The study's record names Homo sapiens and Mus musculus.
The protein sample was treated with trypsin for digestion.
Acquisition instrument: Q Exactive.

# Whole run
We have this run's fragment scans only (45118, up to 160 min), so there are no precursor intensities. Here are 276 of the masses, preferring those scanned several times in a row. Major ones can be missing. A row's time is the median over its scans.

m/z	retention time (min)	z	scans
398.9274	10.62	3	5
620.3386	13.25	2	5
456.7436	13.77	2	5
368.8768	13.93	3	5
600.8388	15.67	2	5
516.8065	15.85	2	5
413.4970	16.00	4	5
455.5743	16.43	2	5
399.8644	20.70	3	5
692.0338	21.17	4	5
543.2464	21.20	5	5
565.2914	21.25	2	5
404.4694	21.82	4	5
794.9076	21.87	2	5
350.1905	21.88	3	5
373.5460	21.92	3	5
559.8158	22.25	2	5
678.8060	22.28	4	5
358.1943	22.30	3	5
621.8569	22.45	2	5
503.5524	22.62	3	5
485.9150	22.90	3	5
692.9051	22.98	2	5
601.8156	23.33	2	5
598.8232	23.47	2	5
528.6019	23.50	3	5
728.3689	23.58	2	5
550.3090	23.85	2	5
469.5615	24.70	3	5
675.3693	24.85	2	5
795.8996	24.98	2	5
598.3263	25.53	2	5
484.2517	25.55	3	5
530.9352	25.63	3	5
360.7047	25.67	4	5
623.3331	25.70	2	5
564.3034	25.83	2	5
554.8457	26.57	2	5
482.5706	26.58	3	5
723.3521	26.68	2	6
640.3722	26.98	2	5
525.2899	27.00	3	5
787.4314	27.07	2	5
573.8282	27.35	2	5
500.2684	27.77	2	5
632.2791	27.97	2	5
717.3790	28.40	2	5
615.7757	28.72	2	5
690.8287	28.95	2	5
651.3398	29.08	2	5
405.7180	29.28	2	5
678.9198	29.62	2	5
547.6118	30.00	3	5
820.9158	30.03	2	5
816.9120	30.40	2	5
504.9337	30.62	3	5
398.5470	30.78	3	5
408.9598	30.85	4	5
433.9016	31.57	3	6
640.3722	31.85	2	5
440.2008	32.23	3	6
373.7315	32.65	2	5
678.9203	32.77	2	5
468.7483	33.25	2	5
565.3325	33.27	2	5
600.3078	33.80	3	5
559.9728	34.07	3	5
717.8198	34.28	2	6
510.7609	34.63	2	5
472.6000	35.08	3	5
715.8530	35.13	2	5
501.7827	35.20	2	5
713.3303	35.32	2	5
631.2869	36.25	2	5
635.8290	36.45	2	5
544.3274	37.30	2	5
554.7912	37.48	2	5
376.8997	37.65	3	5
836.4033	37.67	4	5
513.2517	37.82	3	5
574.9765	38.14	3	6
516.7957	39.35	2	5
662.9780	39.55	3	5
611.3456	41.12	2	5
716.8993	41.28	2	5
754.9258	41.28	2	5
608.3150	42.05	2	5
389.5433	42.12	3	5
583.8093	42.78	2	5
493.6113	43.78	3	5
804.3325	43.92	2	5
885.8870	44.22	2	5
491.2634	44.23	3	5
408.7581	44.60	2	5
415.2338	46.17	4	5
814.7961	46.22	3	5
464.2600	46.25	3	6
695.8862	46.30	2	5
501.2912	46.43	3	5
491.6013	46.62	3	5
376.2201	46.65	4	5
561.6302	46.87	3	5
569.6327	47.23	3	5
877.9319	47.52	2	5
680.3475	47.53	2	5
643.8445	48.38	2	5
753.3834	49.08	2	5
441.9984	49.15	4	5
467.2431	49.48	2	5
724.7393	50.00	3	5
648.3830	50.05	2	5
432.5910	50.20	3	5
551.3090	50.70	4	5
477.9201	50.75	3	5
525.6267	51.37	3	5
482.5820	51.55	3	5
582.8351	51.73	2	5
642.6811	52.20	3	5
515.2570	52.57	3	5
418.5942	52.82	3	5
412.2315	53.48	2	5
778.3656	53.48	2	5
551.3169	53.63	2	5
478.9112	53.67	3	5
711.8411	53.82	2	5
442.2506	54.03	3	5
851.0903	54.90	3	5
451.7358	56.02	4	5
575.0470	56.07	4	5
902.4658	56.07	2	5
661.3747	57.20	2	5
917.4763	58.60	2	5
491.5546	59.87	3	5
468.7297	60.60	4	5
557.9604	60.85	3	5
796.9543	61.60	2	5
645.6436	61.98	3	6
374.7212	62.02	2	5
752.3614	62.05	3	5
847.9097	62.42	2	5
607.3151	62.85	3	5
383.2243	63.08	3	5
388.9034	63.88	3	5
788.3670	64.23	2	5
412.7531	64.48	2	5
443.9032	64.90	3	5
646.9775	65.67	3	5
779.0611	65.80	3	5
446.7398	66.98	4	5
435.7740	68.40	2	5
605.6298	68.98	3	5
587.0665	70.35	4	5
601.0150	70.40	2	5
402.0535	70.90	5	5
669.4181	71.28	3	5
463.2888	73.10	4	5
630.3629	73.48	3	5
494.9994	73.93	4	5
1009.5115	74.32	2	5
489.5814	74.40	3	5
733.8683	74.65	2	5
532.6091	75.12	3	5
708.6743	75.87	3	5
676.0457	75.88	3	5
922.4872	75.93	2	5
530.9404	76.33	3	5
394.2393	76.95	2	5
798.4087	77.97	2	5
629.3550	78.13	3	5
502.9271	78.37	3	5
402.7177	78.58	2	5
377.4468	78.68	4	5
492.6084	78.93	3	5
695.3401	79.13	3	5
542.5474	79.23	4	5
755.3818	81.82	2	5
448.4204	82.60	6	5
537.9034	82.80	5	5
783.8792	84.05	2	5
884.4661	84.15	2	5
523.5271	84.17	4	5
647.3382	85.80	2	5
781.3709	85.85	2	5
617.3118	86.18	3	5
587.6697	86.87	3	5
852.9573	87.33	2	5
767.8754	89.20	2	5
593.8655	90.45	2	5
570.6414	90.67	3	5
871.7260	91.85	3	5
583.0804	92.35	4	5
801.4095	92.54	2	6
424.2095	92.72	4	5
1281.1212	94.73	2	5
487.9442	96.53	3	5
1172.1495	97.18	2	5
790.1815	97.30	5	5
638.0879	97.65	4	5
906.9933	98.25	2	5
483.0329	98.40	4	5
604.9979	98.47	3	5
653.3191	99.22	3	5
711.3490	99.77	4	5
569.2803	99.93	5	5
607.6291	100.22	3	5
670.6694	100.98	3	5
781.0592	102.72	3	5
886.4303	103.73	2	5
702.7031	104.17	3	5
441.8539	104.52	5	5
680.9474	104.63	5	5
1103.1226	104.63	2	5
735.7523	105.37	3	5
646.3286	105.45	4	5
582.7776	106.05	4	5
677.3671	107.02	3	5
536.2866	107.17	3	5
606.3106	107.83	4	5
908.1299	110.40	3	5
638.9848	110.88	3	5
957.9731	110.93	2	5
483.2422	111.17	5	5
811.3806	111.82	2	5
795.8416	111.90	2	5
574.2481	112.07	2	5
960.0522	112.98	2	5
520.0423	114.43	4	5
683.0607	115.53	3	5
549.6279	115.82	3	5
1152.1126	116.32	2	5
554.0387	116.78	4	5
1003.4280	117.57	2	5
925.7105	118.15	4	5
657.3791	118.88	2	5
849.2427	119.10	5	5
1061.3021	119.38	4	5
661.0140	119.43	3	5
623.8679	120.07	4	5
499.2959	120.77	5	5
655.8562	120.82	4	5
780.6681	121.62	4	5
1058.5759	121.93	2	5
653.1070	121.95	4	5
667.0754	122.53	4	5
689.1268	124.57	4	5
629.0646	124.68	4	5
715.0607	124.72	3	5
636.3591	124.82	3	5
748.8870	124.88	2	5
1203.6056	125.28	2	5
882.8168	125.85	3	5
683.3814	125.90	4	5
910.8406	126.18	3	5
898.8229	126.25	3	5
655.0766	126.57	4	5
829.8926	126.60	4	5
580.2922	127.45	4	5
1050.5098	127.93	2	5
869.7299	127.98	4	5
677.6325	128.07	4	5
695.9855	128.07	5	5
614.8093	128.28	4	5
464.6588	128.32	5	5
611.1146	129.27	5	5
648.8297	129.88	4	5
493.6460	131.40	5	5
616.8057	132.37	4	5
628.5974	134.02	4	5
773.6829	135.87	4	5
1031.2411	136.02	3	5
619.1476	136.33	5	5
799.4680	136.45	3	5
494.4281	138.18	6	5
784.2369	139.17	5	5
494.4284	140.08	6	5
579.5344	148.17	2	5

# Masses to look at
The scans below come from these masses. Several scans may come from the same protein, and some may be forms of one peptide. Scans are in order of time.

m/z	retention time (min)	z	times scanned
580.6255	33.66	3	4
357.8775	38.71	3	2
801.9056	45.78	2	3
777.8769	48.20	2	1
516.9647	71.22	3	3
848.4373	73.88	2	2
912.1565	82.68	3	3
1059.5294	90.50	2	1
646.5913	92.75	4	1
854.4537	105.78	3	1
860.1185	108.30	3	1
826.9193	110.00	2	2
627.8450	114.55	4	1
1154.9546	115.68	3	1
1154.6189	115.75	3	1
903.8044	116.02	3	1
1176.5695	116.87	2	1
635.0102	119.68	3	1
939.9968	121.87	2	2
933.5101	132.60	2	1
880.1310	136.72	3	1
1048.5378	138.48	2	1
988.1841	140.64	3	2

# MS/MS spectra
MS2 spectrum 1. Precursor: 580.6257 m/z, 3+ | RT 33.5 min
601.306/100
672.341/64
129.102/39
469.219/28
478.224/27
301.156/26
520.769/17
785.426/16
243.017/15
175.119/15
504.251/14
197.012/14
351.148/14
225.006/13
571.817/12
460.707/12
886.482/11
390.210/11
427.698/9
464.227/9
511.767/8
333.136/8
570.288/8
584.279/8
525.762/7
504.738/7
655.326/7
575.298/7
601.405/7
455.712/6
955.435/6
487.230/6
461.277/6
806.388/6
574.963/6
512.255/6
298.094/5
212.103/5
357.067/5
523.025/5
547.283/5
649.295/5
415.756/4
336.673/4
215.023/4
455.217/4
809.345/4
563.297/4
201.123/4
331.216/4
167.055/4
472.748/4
Peptide call: KSNIHC[Carbamidomethyl]NTIAPNAGSR
Match probability: 0.99
From: Peroxisomal multifunctional enzyme type 2 (HSD17B4, P51659)
Interpreted peaks: 175.119 (y1) | 212.103 (internal-PN) | 298.094 (internal-HC[Carbamidomethyl]) | 301.156 (y6^2) | 336.673 (y7^2) | 390.210 (y4) | 427.698 (b7^2) | 469.219 (b8-H2O^2) | 478.224 (b8^2) | 487.230 (y5-NH3) | 504.251 (y5) | 525.762 (b9-H2O^2) | 563.297 (b5-NH3) | 570.288 (b10^2) | 584.279 (y6-NH3) | 601.306 (y6) | 672.341 (y7) | 785.426 (y8) | 806.388 (y15^2) | 886.482 (y9) | 955.435 (b8)

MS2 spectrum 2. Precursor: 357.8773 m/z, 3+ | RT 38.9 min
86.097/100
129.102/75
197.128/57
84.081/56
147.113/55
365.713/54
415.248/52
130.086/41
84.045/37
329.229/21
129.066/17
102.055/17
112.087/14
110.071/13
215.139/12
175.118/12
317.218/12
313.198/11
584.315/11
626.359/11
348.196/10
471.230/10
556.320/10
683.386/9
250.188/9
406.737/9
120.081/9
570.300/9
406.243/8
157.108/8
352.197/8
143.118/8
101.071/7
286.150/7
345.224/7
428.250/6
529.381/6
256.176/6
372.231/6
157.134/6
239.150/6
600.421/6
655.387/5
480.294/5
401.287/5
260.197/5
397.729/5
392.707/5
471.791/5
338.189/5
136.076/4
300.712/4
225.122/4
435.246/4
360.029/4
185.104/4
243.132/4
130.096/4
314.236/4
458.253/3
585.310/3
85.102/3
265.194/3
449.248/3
Peptide call: EIVREQGLK
Match probability: 0.99
From: Tricarboxylate transport protein, mitochondrial (SLC25A1, P53007)
Interpreted peaks: 84.045 (Imm-E-H2O) | 84.081 (Imm-K-NH3) | 86.097 (Imm-L/I) | 101.071 (Imm-Q) | 102.055 (a1) | 112.087 (Imm-R-NH3) | 129.102 (y1-H2O) | 130.086 (y1-NH3) | 147.113 (y1) | 215.139 (a2) | 225.122 (b2-H2O) | 243.132 (b2) | 256.176 (internal-VR) | 260.197 (y2) | 286.150 (internal-RE) | 317.218 (y3) | 352.197 (prec-NH3^3) | 365.713 (y6^2) | 406.243 (y7-H2O^2) | 406.737 (y7-NH3^2) | 415.248 (y7^2) | 428.250 (y4-NH3) | 471.230 (internal-REQG) | 471.791 (y8^2) | 480.294 (b4-H2O)

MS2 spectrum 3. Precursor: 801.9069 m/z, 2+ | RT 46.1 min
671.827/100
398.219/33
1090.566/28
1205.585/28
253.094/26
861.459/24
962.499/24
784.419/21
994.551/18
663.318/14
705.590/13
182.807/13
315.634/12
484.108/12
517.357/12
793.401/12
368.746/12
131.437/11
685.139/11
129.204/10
Peptide call: FIHDQTSPNPKYR
Match probability: 0.90
From: Tricarboxylate transport protein, mitochondrial (SLC25A1, P53007)
Interpreted peaks: 253.094 (internal-HD) | 398.219 (b3) | 663.318 (y11-NH3^2) | 671.827 (y11^2) | 793.401 (prec-NH3^2) | 861.459 (y7) | 962.499 (y8) | 1090.566 (y9) | 1205.585 (y10)

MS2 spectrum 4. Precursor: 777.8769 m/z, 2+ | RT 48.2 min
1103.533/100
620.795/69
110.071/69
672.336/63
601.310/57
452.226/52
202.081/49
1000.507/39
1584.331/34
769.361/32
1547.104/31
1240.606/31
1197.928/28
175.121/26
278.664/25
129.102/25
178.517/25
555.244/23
Against scan 1, this peptide measures about 185.12 Da lighter. The peaks in common include scan 1's y1, y6 and y7.
Peptide call: SNIHCNTIAPNAGSR
Match probability: 0.99
From: Peroxisomal multifunctional enzyme type 2 (HSD17B4, P51659)
Interpreted peaks: 110.071 (Imm-H) | 175.121 (y1) | 202.081 (b2) | 452.226 (b4) | 555.244 (b5) | 601.310 (y6) | 620.795 (y12^2) | 672.336 (y7) | 769.361 (prec-NH3^2) | 1000.507 (y10) | 1103.533 (y11) | 1240.606 (y12)

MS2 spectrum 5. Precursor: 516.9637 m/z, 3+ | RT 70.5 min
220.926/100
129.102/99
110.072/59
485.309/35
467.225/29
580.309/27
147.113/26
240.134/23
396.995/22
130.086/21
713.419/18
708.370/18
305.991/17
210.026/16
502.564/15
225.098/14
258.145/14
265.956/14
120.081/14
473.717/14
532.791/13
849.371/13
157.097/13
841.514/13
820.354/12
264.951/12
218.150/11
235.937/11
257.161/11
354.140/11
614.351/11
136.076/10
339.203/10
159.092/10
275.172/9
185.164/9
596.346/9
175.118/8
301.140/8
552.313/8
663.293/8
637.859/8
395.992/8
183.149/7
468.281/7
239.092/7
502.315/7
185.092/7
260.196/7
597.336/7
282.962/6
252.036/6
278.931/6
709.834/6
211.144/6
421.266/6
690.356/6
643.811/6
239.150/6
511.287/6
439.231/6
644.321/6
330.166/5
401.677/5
Peptide call: HSELLQKVEPLQK
Match probability: 0.99
From: Small ribosomal subunit protein bS1m (MRPS28, Q9Y2Q9)
Interpreted peaks: 110.072 (Imm-H) | 129.102 (y1-H2O) | 130.086 (y1-NH3) | 147.113 (y1) | 225.098 (b2) | 257.161 (y2-H2O) | 258.145 (y2-NH3) | 275.172 (y2) | 330.166 (internal-SEL) | 339.203 (internal-PLQ) | 354.140 (b3) | 439.231 (a4) | 467.225 (b4) | 468.281 (y4-NH3) | 485.309 (y4) | 511.287 (prec-NH3^3) | 532.791 (b9^2) | 552.313 (a5) | 580.309 (b5) | 596.346 (y5-H2O) | 614.351 (y5) | 637.859 (b11^2) | 690.356 (b6-H2O) | 708.370 (b6) | 713.419 (y6) | 841.514 (y7)

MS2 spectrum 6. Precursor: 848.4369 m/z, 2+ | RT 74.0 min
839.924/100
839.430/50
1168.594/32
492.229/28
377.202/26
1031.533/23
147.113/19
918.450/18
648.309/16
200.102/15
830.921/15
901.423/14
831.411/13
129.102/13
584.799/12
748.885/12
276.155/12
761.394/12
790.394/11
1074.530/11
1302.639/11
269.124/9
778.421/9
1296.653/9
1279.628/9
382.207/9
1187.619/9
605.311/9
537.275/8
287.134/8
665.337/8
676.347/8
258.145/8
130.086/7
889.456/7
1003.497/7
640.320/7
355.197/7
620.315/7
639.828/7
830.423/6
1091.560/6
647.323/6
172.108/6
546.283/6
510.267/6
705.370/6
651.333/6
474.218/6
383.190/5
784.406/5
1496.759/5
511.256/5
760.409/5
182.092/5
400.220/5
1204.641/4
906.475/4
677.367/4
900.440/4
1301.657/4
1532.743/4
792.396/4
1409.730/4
Peptide call: QASIQHIQNAIDTEK
Match probability: 0.99
From: ATP synthase peripheral stalk subunit b, mitochondrial (ATP5PB, P24539)
Interpreted peaks: 129.102 (y1-H2O) | 130.086 (y1-NH3) | 147.113 (y1) | 172.108 (a2) | 182.092 (b2-H2O) | 200.102 (b2) | 258.145 (y2-H2O) | 269.124 (b3-H2O) | 276.155 (y2) | 287.134 (b3) | 377.202 (y3) | 382.207 (b4-H2O) | 383.190 (b4-NH3) | 400.220 (b4) | 474.218 (y4-H2O) | 492.229 (y4) | 510.267 (b5-H2O) | 511.256 (b5-NH3) | 537.275 (b10-H2O^2) | 546.283 (b10^2) | 584.799 (y10^2) | 605.311 (y5) | 639.828 (y11-H2O^2) | 640.320 (y11-NH3^2) | 647.323 (b6-H2O) | 648.309 (b6-NH3) | 651.333 (b12-H2O^2) | 665.337 (b6) | 676.347 (y6) | 705.370 (y12^2) | 748.885 (y13^2) | 760.409 (b7-H2O) | 761.394 (b7-NH3) | 778.421 (b7) | 784.406 (y14^2) | 790.394 (y7) | 839.430 (prec-H2O^2) | 839.924 (prec-NH3^2) | 889.456 (b8-NH3) | 900.440 (y8-H2O) | 901.423 (y8-NH3) | 906.475 (b8) | 918.450 (y8) | 1003.497 (b9-NH3) | 1031.533 (y9) | 1074.530 (b10-NH3) | 1091.560 (b10) | 1168.594 (y10) | 1187.619 (b11-NH3) | 1204.641 (b11) | 1279.628 (y11-NH3) | 1296.653 (y11) | 1301.657 (b12-H2O) | 1302.639 (b12-NH3) | 1409.730 (y12) | 1496.759 (y13) | 1532.743 (b14-NH3)

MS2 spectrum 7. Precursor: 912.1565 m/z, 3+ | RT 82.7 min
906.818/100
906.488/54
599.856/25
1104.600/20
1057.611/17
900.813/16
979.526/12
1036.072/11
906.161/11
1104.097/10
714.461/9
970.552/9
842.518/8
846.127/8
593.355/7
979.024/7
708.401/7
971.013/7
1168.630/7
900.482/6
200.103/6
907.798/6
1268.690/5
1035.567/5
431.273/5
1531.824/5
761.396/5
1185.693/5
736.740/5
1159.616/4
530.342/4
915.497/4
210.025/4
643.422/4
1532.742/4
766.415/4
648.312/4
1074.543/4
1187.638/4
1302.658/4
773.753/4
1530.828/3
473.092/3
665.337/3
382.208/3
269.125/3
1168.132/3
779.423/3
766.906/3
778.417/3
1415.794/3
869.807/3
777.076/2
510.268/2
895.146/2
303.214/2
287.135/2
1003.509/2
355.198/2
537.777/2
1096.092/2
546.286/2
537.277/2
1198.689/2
Relative to scan 6, the neutral mass is about 1038.59 Da heavier. Recurring here: scan 6's b2, b3, b6, b7, b8 and b10^2. Moved by the same mass, divided by the ion's charge: that scan's y1 to 1185.693 (y10 here), y3 to 1415.794 (y12 here), y4 to 1530.828 (y13 here), y10^2 to 1104.097 (y19^2 here).
Peptide call: QASIQHIQNAIDTEKSQQALVQKR
Match probability: 0.99
From: ATP synthase peripheral stalk subunit b, mitochondrial (ATP5PB, P24539)
Interpreted peaks: 200.103 (b2) | 269.125 (b3-H2O) | 287.135 (b3) | 303.214 (y2) | 382.208 (b4-H2O) | 431.273 (y3) | 510.268 (b5-H2O) | 530.342 (y4) | 537.277 (b10-H2O^2) | 537.777 (b10-NH3^2) | 546.286 (b10^2) | 593.355 (y10^2) | 643.422 (y5) | 648.312 (b6-NH3) | 665.337 (b6) | 708.401 (y12^2) | 714.461 (y6) | 761.396 (b7-NH3) | 778.417 (b7) | 779.423 (b7 M+1) | 842.518 (y7) | 906.161 (prec-H2O^3) | 906.488 (b8) | 979.024 (y17^2) | 979.526 (y17^2 M+1) | 1003.509 (b9-NH3) | 1035.567 (y18^2) | 1036.072 (y18^2 M+1) | 1057.611 (y9) | 1074.543 (b10-NH3) | 1104.097 (y19^2) | 1104.600 (y19^2 M+1) | 1159.616 (y20-NH3^2) | 1168.132 (y20^2) | 1168.630 (y20^2 M+1) | 1185.693 (y10) | 1302.658 (b12-NH3) | 1415.794 (y12) | 1530.828 (y13) | 1531.824 (y13 M+1) | 1532.742 (b14-NH3)

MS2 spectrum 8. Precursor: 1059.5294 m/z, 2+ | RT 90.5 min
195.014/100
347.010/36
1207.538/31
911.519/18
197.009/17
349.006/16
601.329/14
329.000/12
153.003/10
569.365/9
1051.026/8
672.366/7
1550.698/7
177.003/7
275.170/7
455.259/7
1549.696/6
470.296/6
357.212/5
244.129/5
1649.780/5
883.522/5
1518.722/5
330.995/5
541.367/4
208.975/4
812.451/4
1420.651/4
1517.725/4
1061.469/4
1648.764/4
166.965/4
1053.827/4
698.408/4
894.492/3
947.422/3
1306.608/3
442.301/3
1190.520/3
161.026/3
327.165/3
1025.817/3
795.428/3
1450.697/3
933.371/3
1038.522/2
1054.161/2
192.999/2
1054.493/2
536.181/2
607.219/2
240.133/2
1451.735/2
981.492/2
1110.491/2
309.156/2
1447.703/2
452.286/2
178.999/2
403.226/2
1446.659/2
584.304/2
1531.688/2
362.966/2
Peptide call: KDLLVENVPYC[Carbamidomethyl]DAPTQKQ
Match probability: 0.99
From: Complex III assembly factor LYRM7 (LYRM7, Q5U5X0)
Interpreted peaks: 244.129 (b2) | 275.170 (y2) | 309.156 (internal-PTQ-H2O) | 327.165 (internal-PTQ) | 357.212 (b3) | 403.226 (y3) | 442.301 (a4) | 452.286 (b4-H2O) | 455.259 (internal-PTQK) | 470.296 (b4) | 536.181 (internal-PYC[Carbamidomethyl]D) | 541.367 (a5) | 569.365 (b5) | 584.304 (y5-NH3) | 601.329 (y5) | 607.219 (internal-PYC[Carbamidomethyl]DA) | 672.366 (y6) | 698.408 (b6) | 795.428 (b7-NH3) | 812.451 (b7) | 883.522 (a8) | 894.492 (b8-NH3) | 911.519 (b8) | 947.422 (y8) | 1110.491 (y9) | 1190.520 (y10-NH3) | 1207.538 (y10) | 1306.608 (y11) | 1420.651 (y12) | 1517.725 (b13) | 1518.722 (b13 M+1) | 1531.688 (y13-H2O) | 1549.696 (y13) | 1550.698 (y13 M+1) | 1648.764 (y14) | 1649.780 (y14 M+1)

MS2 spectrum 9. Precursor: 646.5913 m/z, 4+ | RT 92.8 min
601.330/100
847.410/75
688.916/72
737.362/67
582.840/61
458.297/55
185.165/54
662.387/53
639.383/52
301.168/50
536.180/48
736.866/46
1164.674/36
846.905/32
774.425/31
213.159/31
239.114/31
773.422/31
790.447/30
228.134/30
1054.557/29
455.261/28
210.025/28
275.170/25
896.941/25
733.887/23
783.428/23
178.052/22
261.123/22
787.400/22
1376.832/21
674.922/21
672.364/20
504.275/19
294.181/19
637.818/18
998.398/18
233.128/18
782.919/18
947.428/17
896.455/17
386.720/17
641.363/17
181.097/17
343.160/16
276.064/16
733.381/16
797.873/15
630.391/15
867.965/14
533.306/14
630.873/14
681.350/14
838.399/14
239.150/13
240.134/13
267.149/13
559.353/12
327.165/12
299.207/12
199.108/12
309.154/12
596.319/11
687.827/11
Relative to scan 8, this peptide measures about 465.29 Da heavier. The peaks in common include that scan's y2, y5, y6 and y8. Moved by the same mass: scan 8's b8 to 1376.832 (b12 here).
Peptide call: LVPRKDLLVENVPYC[Carbamidomethyl]DAPTQKQ
Match probability: 0.90
From: Complex III assembly factor LYRM7 (LYRM7, Q5U5X0)
Interpreted peaks: 185.165 (a2) | 213.159 (b2) | 275.170 (y2) | 301.168 (y5^2) | 309.154 (internal-PTQ-H2O) | 327.165 (internal-PTQ) | 343.160 (internal-VEN) | 455.261 (internal-PTQK) | 504.275 (y4) | 536.180 (internal-PYC[Carbamidomethyl]D) | 601.330 (y5) | 630.873 (b11-NH3^2) | 639.383 (b11^2) | 672.364 (y6) | 688.916 (b12^2) | 787.400 (y7) | 947.428 (y8) | 1376.832 (b12)
Apparently also in the isolation window: VGAVDADKHHSLGGQYGVQGFPTIK [z=4] - 228.134 (b3) | 458.297 (y4) | 662.387 (y6) | 790.447 (y7)

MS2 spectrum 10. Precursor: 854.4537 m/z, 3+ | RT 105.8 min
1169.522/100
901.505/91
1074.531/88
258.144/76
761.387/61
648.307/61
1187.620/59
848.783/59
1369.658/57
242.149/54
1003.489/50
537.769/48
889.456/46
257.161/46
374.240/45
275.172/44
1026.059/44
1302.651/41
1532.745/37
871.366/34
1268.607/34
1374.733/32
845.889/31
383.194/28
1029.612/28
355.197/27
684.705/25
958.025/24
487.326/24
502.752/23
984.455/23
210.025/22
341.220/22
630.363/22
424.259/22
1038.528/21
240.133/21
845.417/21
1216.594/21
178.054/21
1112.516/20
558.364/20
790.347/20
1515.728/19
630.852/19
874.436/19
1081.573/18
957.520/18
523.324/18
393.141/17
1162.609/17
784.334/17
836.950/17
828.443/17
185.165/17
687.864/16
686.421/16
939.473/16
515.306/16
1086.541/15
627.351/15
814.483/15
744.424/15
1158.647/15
Peptide call: [Gln->pyro-Glu]-QASIQHIQNAIDTEKSQQALVQK
Match probability: 0.90
From: ATP synthase peripheral stalk subunit b, mitochondrial (ATP5PB, P24539)
Interpreted peaks: 257.161 (y2-H2O) | 258.144 (y2-NH3) | 275.172 (y2) | 355.197 (a4) | 374.240 (y3) | 383.194 (b4) | 487.326 (y4) | 515.306 (y9^2) | 537.769 (b10^2) | 558.364 (y5) | 630.363 (y11^2) | 648.307 (b6) | 686.421 (y6) | 687.864 (y12^2) | 761.387 (b7) | 814.483 (y7) | 828.443 (y15-NH3^2) | 836.950 (y15^2) | 848.783 (prec-NH3^3) | 874.436 (b16^2) | 889.456 (b8) | 901.505 (y8) | 957.520 (y17^2) | 958.025 (y17^2 M+1) | 1003.489 (b9) | 1026.059 (y18^2) | 1029.612 (y9) | 1074.531 (b10) | 1081.573 (y19-NH3^2) | 1158.647 (y10) | 1187.620 (b11) | 1302.651 (b12) | 1374.733 (y12) | 1515.728 (b14-NH3) | 1532.745 (b14)
Apparently also in the isolation window: GALVTVGQLSC[Carbamidomethyl]YDQAK [z=2] - 242.149 (b3) | 341.220 (b4) | 784.334 (y6) | 871.366 (y7) | 984.455 (y8) | 1169.522 (y10)

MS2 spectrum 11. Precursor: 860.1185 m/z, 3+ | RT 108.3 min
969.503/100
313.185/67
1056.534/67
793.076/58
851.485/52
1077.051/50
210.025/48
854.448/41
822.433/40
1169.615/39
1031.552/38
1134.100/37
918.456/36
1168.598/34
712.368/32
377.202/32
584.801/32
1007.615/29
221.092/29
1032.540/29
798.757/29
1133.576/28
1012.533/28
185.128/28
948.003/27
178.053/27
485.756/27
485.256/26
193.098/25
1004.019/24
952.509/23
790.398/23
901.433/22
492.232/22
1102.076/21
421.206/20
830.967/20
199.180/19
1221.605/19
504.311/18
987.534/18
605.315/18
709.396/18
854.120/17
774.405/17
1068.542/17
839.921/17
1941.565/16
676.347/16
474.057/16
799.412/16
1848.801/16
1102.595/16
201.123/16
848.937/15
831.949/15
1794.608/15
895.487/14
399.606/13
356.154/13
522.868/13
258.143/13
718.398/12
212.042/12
Against scan 6, this peptide measures about 882.47 Da heavier. Shared peaks include that scan's y4, y5, y6, y7, y8, y9, y10 and y10^2. Shifted by that mass, divided by the ion's charge: that scan's b3 to 1169.615 (b11 here), b10^2 to 987.534 (b18^2 here).
Peptide call: LAQLEEAKQASIQHIQNAIDTEK
Match probability: 0.99
From: ATP synthase peripheral stalk subunit b, mitochondrial (ATP5PB, P24539)
Interpreted peaks: 185.128 (b2) | 201.123 (internal-SI) | 258.143 (y2-H2O) | 313.185 (b3) | 377.202 (y3) | 492.232 (y4) | 584.801 (y10^2) | 605.315 (y5) | 676.347 (y6) | 774.405 (b14^2) | 790.398 (y7) | 822.433 (b15-NH3^2) | 830.967 (b15^2) | 839.921 (y15-NH3^2) | 854.120 (prec-H2O^3) | 854.448 (prec-NH3^3) | 901.433 (y8-NH3) | 918.456 (y8) | 948.003 (y17^2) | 987.534 (b18^2) | 1004.019 (y18-NH3^2) | 1012.533 (y18^2) | 1031.552 (y9) | 1068.542 (y19-NH3^2) | 1077.051 (y19^2) | 1133.576 (y20^2) | 1168.598 (y10) | 1169.615 (b11)

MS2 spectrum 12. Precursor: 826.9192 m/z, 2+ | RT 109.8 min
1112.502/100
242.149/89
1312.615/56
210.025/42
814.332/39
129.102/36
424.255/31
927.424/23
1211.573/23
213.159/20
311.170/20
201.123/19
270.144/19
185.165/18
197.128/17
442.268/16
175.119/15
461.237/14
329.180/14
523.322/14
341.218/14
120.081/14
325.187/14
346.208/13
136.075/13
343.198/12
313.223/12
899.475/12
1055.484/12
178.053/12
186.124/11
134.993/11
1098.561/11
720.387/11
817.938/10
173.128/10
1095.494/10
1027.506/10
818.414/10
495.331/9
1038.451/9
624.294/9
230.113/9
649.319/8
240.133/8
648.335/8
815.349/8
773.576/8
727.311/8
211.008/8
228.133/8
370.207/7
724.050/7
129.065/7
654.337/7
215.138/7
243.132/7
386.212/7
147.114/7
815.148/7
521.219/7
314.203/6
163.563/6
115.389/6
Peptide call: GALVTVGQLSCYDQAK
Match probability: 0.99
From: Mitochondrial dicarboxylate carrier (SLC25A10, Q9UBX3)
Interpreted peaks: 129.065 (b2) | 129.102 (y1-H2O) | 136.075 (Imm-Y) | 147.114 (y1) | 185.165 (internal-LV-CO) | 201.123 (y2-NH3) | 213.159 (internal-LV) | 242.149 (b3) | 313.223 (a4) | 329.180 (y3-NH3) | 341.218 (b4) | 346.208 (y3) | 424.255 (b5-H2O) | 442.268 (b5) | 461.237 (y4) | 523.322 (b6-H2O) | 624.294 (y5) | 727.311 (y6) | 814.332 (y7) | 818.414 (prec-NH3^2) | 927.424 (y8) | 1038.451 (y9-NH3) | 1055.484 (y9) | 1095.494 (y10-NH3) | 1112.502 (y10) | 1211.573 (y11) | 1312.615 (y12)

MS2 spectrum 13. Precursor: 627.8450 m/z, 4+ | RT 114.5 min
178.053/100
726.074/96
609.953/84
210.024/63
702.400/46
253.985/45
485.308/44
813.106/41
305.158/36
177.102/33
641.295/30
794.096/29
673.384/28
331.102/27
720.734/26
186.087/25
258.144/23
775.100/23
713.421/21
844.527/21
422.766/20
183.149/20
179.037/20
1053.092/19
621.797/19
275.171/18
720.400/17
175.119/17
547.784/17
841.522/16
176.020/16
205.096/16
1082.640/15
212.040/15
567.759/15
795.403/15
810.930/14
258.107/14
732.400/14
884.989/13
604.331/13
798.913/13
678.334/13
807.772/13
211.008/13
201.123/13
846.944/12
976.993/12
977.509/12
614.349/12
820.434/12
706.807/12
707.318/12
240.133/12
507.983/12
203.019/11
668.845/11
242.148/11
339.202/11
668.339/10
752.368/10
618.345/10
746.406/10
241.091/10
Against scan 5, this peptide measures about 959.48 Da heavier. Shared peaks include scan 5's y2, y4, y5, y6 and y7.
Peptide call: AGGFASALERHSELLQKVEPLQK
Match probability: 0.99
From: Small ribosomal subunit protein bS1m (MRPS28, Q9Y2Q9)
Interpreted peaks: 186.087 (b3) | 258.144 (y2-NH3) | 275.171 (y2) | 339.202 (internal-PLQ) | 485.308 (y4) | 614.349 (y5) | 673.384 (y17^3) | 702.400 (y18^3) | 713.421 (y6) | 726.074 (y19^3) | 775.100 (y20^3) | 794.096 (y21^3) | 813.106 (y22^3) | 841.522 (y7) | 1053.092 (y18^2) | 1082.640 (y9)

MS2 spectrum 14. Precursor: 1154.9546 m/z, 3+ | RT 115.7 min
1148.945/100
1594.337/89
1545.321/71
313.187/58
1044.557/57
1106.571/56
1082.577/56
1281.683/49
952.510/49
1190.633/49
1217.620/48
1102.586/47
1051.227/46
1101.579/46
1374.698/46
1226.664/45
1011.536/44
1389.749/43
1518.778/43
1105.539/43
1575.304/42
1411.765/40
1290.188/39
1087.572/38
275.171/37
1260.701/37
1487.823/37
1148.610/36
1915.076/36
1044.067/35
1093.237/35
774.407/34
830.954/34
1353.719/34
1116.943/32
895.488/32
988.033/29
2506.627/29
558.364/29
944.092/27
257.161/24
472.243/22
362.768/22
Peptide call: LAQLEEAKQASIQHIQNAIDTEKSQQALVQK isolated at M+2
Match probability: 0.60
Lower-ranked matches: LAQLEEAKQASIQHIQN[Deamidated]AIDTEKSQQALVQK isolated at M+1, 0.15; LAQLEEAKQASIQHIQ[Deamidated]NAIDTEKSQQALVQK isolated at M+1, 0.10; other, 0.15
Deamidation and a 13C precursor both add about 1 Da.
From: ATP synthase peripheral stalk subunit b, mitochondrial (ATP5PB, P24539)
Interpreted peaks for the leading candidate: 257.161 (y2-H2O) | 275.171 (y2) | 313.187 (b3) | 558.364 (y5) | 774.407 (b14^2) | 830.954 (b15^2) | 1011.536 (b9) | 1044.067 (b19^2) | 1082.577 (b10) | 1101.579 (b20^2) | 1148.610 (prec-NH3^3) | 1148.945 (prec-NH3^3 M+1) | 1353.719 (y24^2) | 1374.698 (y12) | 1487.823 (y13)

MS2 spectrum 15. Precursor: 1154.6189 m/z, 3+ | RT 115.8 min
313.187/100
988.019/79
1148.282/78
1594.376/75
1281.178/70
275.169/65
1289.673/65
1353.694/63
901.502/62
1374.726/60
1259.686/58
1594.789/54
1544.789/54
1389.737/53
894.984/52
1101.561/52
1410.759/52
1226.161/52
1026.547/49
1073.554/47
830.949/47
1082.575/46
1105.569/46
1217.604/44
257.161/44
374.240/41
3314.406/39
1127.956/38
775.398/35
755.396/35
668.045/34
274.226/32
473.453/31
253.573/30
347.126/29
Peptide call: LAQLEEAKQASIQHIQNAIDTEKSQQALVQK isolated at M+1
Match probability: 0.85
Lower-ranked matches: LAQLEEAKQASIQHIQN[Deamidated]AIDTEKSQQALVQK, 0.05
Deamidation and a 13C precursor both add about 1 Da.
From: ATP synthase peripheral stalk subunit b, mitochondrial (ATP5PB, P24539)
Interpreted peaks for the leading candidate: 257.161 (y2-H2O) | 275.169 (y2) | 313.187 (b3) | 374.240 (y3) | 755.396 (b7) | 830.949 (b15^2) | 894.984 (b16^2) | 901.502 (y8) | 1082.575 (b10) | 1101.561 (b20^2) | 1148.282 (prec-H2O^3) | 1259.686 (y11) | 1281.178 (y23-NH3^2) | 1289.673 (y23^2) | 1374.726 (y12) | 1410.759 (b13)

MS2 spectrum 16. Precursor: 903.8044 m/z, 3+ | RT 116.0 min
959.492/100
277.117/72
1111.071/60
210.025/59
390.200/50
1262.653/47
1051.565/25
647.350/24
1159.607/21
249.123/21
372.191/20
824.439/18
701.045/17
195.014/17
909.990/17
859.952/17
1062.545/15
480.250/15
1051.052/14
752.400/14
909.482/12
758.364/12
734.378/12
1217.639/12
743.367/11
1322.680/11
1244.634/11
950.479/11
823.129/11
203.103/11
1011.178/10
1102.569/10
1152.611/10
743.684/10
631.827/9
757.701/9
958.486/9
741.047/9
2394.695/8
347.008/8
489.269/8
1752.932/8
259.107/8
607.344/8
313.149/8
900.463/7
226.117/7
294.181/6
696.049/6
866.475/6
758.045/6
Peptide call: EFLVPSREPGKFYSLPQSPQQFK
Match probability: 0.99
From: Aspartate--tRNA ligase, mitochondrial (DARS2, Q6PI48)
Interpreted peaks: 226.117 (internal-PQ) | 249.123 (a2) | 259.107 (b2-H2O) | 277.117 (b2) | 294.181 (y2) | 313.149 (internal-PQS) | 372.191 (b3-H2O) | 390.200 (b3) | 480.250 (y8^2) | 489.269 (b4) | 647.350 (y5) | 734.378 (y6) | 959.492 (y8) | 1062.545 (y18^2) | 1111.071 (y19^2) | 1159.607 (y10) | 1322.680 (y11)

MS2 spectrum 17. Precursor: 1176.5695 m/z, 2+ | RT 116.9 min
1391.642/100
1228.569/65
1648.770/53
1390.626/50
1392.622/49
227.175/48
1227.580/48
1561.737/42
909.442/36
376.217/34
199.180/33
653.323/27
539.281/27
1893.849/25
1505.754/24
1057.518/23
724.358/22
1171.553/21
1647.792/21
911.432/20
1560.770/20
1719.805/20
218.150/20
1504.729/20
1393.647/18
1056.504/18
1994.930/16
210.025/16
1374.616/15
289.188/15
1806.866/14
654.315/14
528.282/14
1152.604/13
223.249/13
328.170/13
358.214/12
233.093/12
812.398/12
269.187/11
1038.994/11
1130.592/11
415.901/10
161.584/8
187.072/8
Peptide call: IIMTSSASGIYGN[Deamidated]FGQANYSAAK
Match probability: 0.70
Lower-ranked matches: ILMTSSASGIYGN[Deamidated]FGQANYSAAK, 0.15; other, 0.15
These differ only by I and L, which have the same mass.
From: Peroxisomal multifunctional enzyme type 2 (HSD17B4, P51659)
Interpreted peaks for the leading candidate: 199.180 (a2) | 218.150 (y2) | 227.175 (b2) | 289.188 (y3) | 358.214 (b3) | 376.217 (y4) | 528.282 (b5-H2O) | 539.281 (y5) | 653.323 (y6) | 724.358 (y7) | 909.442 (y9) | 1056.504 (y10) | 1171.553 (y11) | 1228.569 (y12) | 1374.616 (y13-NH3) | 1391.642 (y13) | 1504.729 (y14) | 1561.737 (y15) | 1648.770 (y16) | 1719.805 (y17) | 1893.849 (y19) | 1994.930 (y20)

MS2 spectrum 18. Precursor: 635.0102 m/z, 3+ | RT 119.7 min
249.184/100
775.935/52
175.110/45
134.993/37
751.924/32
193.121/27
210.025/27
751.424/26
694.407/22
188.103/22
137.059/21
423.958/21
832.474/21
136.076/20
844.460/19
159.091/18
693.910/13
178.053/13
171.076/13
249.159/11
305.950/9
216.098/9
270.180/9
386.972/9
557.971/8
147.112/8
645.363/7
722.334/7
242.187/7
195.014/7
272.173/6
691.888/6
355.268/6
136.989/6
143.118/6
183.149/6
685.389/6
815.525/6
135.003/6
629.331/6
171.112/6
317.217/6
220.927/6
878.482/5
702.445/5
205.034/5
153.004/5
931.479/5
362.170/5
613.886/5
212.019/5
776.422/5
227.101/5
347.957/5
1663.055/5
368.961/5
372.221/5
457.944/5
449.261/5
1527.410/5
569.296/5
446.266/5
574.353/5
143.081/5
Peptide call: NTWDC[Carbamidomethyl]GLQILKKEGLK
Match probability: 0.99
From: Tricarboxylate transport protein, mitochondrial (SLC25A1, P53007)
Interpreted peaks: 147.112 (y1) | 159.091 (Imm-W) | 188.103 (a2) | 216.098 (b2) | 242.187 (y2-H2O) | 317.217 (y3) | 446.266 (y4) | 574.353 (y5) | 613.886 (y11^2) | 629.331 (prec-NH3^3) | 685.389 (y12-NH3^2) | 693.910 (y12^2) | 694.407 (y12^2 M+1) | 702.445 (y6) | 751.424 (y13^2) | 751.924 (y13^2 M+1) | 815.525 (y7) | 844.460 (y14^2)

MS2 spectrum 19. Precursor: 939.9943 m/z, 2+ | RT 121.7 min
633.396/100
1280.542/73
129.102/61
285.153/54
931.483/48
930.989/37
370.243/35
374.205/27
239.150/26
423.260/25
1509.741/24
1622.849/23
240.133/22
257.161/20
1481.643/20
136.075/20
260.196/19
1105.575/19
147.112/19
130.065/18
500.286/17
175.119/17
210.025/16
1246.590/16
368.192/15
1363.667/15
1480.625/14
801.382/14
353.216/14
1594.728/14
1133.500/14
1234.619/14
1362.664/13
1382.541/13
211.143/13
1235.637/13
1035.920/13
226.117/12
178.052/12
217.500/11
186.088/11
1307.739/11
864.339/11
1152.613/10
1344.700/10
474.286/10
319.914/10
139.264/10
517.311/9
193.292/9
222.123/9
Peptide call: QKLFQEDDEIPLYLK
Match probability: 0.99
From: Cytochrome c oxidase subunit 7A2, mitochondrial (COX7A2, P14406)
Interpreted peaks: 129.102 (y1-H2O) | 136.075 (Imm-Y) | 147.112 (y1) | 211.143 (internal-IP) | 239.150 (b2-H2O) | 240.133 (b2-NH3) | 257.161 (b2) | 260.196 (y2) | 353.216 (b3-NH3) | 370.243 (b3) | 374.205 (internal-PLY) | 423.260 (y3) | 500.286 (b4-NH3) | 517.311 (b4) | 633.396 (y5) | 930.989 (prec-H2O^2) | 931.483 (prec-NH3^2) | 1105.575 (y9) | 1133.500 (b9) | 1234.619 (y10) | 1246.590 (b10) | 1362.664 (y11) | 1363.667 (y11 M+1) | 1509.741 (y12)

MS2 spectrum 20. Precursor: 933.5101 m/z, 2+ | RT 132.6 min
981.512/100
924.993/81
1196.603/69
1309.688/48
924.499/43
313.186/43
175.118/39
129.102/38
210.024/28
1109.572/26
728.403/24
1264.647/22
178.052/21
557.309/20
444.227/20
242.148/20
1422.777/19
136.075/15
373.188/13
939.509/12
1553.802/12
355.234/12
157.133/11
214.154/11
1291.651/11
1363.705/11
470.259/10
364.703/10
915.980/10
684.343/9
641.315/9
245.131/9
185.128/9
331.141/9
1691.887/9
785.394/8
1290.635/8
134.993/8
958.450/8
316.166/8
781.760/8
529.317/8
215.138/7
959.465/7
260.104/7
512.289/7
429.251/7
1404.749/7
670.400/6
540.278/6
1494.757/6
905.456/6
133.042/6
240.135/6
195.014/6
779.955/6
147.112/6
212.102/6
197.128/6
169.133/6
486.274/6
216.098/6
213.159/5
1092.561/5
Peptide call: ALQMLLSQPVTYQAFR
Match probability: 0.90
From: Bcl-2-like protein 13 (BCL2L13, Q9BXK5)
Interpreted peaks: 136.075 (Imm-Y) | 157.133 (a2) | 169.133 (internal-PV-CO) | 175.118 (y1) | 185.128 (b2) | 197.128 (internal-PV) | 214.154 (internal-LQ-CO) | 216.098 (internal-SQ) | 242.148 (internal-LQ) | 245.131 (internal-ML) | 260.104 (internal-QM) | 313.186 (b3) | 373.188 (internal-LQM) | 444.227 (b4) | 486.274 (internal-LQML) | 529.317 (a5) | 540.278 (b5-NH3) | 557.309 (b5) | 670.400 (b6) | 684.343 (y5) | 785.394 (y6) | 924.499 (prec-H2O^2) | 924.993 (prec-NH3^2) | 981.512 (y8) | 1109.572 (y9) | 1196.603 (y10) | 1309.688 (y11) | 1404.749 (y12-H2O) | 1422.777 (y12) | 1553.802 (y13) | 1691.887 (b15)

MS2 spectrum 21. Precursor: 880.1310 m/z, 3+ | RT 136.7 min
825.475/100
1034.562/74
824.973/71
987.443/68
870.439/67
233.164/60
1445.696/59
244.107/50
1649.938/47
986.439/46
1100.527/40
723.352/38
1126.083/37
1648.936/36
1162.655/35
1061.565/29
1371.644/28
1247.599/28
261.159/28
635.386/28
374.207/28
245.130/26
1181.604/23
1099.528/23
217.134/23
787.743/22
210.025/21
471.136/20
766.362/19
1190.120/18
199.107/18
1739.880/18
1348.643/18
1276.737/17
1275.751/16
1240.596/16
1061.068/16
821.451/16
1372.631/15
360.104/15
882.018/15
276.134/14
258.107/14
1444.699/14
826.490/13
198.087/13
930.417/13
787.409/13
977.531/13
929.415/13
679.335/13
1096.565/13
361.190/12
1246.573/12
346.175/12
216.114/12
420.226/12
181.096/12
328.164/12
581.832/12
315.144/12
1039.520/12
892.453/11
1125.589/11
Peptide call: LFQEDDEIPLYLKGGVADALLYR
Match probability: 0.90
From: Cytochrome c oxidase subunit 7A2, mitochondrial (COX7A2, P14406)
Interpreted peaks: 233.164 (a2) | 258.107 (internal-ADA) | 261.159 (b2) | 360.104 (internal-EDD) | 374.207 (internal-PLY) | 581.832 (y11^2) | 635.386 (y5) | 821.451 (y7) | 824.973 (y15^2) | 825.475 (y15^2 M+1) | 977.531 (y9) | 1034.562 (y10) | 1061.068 (y19^2) | 1061.565 (y19^2 M+1) | 1125.589 (y20^2) | 1162.655 (y11) | 1275.751 (y12) | 1648.936 (y15) | 1649.938 (y15 M+1)

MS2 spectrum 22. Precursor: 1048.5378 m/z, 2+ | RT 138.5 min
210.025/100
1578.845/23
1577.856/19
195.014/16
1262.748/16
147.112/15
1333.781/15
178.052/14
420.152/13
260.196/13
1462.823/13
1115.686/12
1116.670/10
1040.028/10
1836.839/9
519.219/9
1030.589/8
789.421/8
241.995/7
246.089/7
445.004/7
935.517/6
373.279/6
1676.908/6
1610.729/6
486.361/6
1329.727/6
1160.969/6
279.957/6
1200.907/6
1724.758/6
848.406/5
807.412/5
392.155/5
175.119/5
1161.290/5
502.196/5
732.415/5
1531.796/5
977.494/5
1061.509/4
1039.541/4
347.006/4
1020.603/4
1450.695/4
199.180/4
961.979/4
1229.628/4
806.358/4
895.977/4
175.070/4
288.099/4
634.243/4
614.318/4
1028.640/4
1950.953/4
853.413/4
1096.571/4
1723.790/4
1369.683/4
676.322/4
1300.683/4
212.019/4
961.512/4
Peptide call: SSMNVDEAFSSLARDILLK
Match probability: 0.99
From: Ras-related protein Rab-13 (RAB13, P51153)
Interpreted peaks: 147.112 (y1) | 175.070 (b2) | 260.196 (y2) | 288.099 (b3-H2O) | 373.279 (y3) | 392.155 (a4) | 420.152 (b4) | 486.361 (y4) | 502.196 (b5-NH3) | 519.219 (b5) | 634.243 (b6) | 789.421 (y14^2) | 895.977 (y16^2) | 961.512 (y17^2) | 1028.640 (y9) | 1039.541 (prec-H2O^2) | 1040.028 (prec-NH3^2) | 1115.686 (y10) | 1262.748 (y11) | 1333.781 (y12) | 1462.823 (y13) | 1577.856 (y14) | 1610.729 (b15) | 1676.908 (y15) | 1723.790 (b16) | 1836.839 (b17)

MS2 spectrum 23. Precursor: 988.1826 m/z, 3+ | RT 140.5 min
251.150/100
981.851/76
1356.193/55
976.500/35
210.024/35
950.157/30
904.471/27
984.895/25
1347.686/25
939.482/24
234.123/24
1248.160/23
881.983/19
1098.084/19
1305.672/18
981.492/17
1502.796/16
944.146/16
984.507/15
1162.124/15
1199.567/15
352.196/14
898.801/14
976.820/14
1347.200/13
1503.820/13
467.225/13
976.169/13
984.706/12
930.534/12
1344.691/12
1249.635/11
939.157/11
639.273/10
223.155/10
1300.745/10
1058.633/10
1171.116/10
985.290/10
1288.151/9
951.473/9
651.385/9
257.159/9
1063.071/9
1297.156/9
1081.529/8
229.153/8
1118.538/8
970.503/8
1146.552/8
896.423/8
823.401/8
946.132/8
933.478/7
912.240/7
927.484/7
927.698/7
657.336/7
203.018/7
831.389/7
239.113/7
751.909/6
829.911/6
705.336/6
Peptide call: not identified

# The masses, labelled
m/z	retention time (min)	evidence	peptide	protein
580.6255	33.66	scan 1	KSNIHC[Carbamidomethyl]NTIAPNAGSR	HSD17B4
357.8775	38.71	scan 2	EIVREQGLK	SLC25A1
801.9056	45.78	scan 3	FIHDQTSPNPKYR	SLC25A1
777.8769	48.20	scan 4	SNIHCNTIAPNAGSR	HSD17B4
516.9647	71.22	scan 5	HSELLQKVEPLQK	MRPS28
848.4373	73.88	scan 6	QASIQHIQNAIDTEK	ATP5PB
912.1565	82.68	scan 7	QASIQHIQNAIDTEKSQQALVQKR	ATP5PB
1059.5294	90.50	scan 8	KDLLVENVPYC[Carbamidomethyl]DAPTQKQ	LYRM7
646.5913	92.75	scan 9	LVPRKDLLVENVPYC[Carbamidomethyl]DAPTQKQ	LYRM7
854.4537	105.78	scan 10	[Gln->pyro-Glu]-QASIQHIQNAIDTEKSQQALVQK	ATP5PB
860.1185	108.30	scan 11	LAQLEEAKQASIQHIQNAIDTEK	ATP5PB
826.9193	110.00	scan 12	GALVTVGQLSCYDQAK	SLC25A10
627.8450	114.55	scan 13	AGGFASALERHSELLQKVEPLQK	MRPS28
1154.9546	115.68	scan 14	LAQLEEAKQASIQHIQNAIDTEKSQQALVQK isolated at M+2 (uncertain)	ATP5PB
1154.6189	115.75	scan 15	LAQLEEAKQASIQHIQNAIDTEKSQQALVQK isolated at M+1	ATP5PB
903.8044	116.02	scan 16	EFLVPSREPGKFYSLPQSPQQFK	DARS2
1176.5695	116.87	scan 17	IIMTSSASGIYGN[Deamidated]FGQANYSAAK (I or L uncertain)	HSD17B4
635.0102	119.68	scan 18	NTWDC[Carbamidomethyl]GLQILKKEGLK	SLC25A1
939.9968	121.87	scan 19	QKLFQEDDEIPLYLK	COX7A2
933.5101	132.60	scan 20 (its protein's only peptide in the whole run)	ALQMLLSQPVTYQAFR	BCL2L13 (rests on one peptide)
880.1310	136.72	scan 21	LFQEDDEIPLYLKGGVADALLYR	COX7A2
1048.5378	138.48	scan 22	SSMNVDEAFSSLARDILLK	RAB13
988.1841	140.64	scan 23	unlabelled	-

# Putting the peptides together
- Scans 1, 4 and 17: 3 peptides of Peroxisomal multifunctional enzyme type 2 (HSD17B4, P51659). These scans cover residues 146-168 and 184-199 of its 736 residues.
- Scans 2, 3 and 18: 3 peptides of Tricarboxylate transport protein, mitochondrial (SLC25A1, P53007). These scans cover residues 150-162, 170-178 and 258-273 of its 311 residues.
- Scans 5 and 13: 2 peptides of Small ribosomal subunit protein bS1m (MRPS28, Q9Y2Q9). These scans cover residues 49-71 of its 187 residues.
- Scans 6, 7, 10, 11, 14 and 15: 5 peptides of ATP synthase peripheral stalk subunit b, mitochondrial (ATP5PB, P24539). These scans cover residues 132-163 of its 256 residues.
- Scans 8 and 9: 2 peptides of Complex III assembly factor LYRM7 (LYRM7, Q5U5X0). These scans cover residues 83-104 of its 104 residues.
- Scans 19 and 21: 2 peptides of Cytochrome c oxidase subunit 7A2, mitochondrial (COX7A2, P14406). These scans cover residues 32-56 of its 83 residues.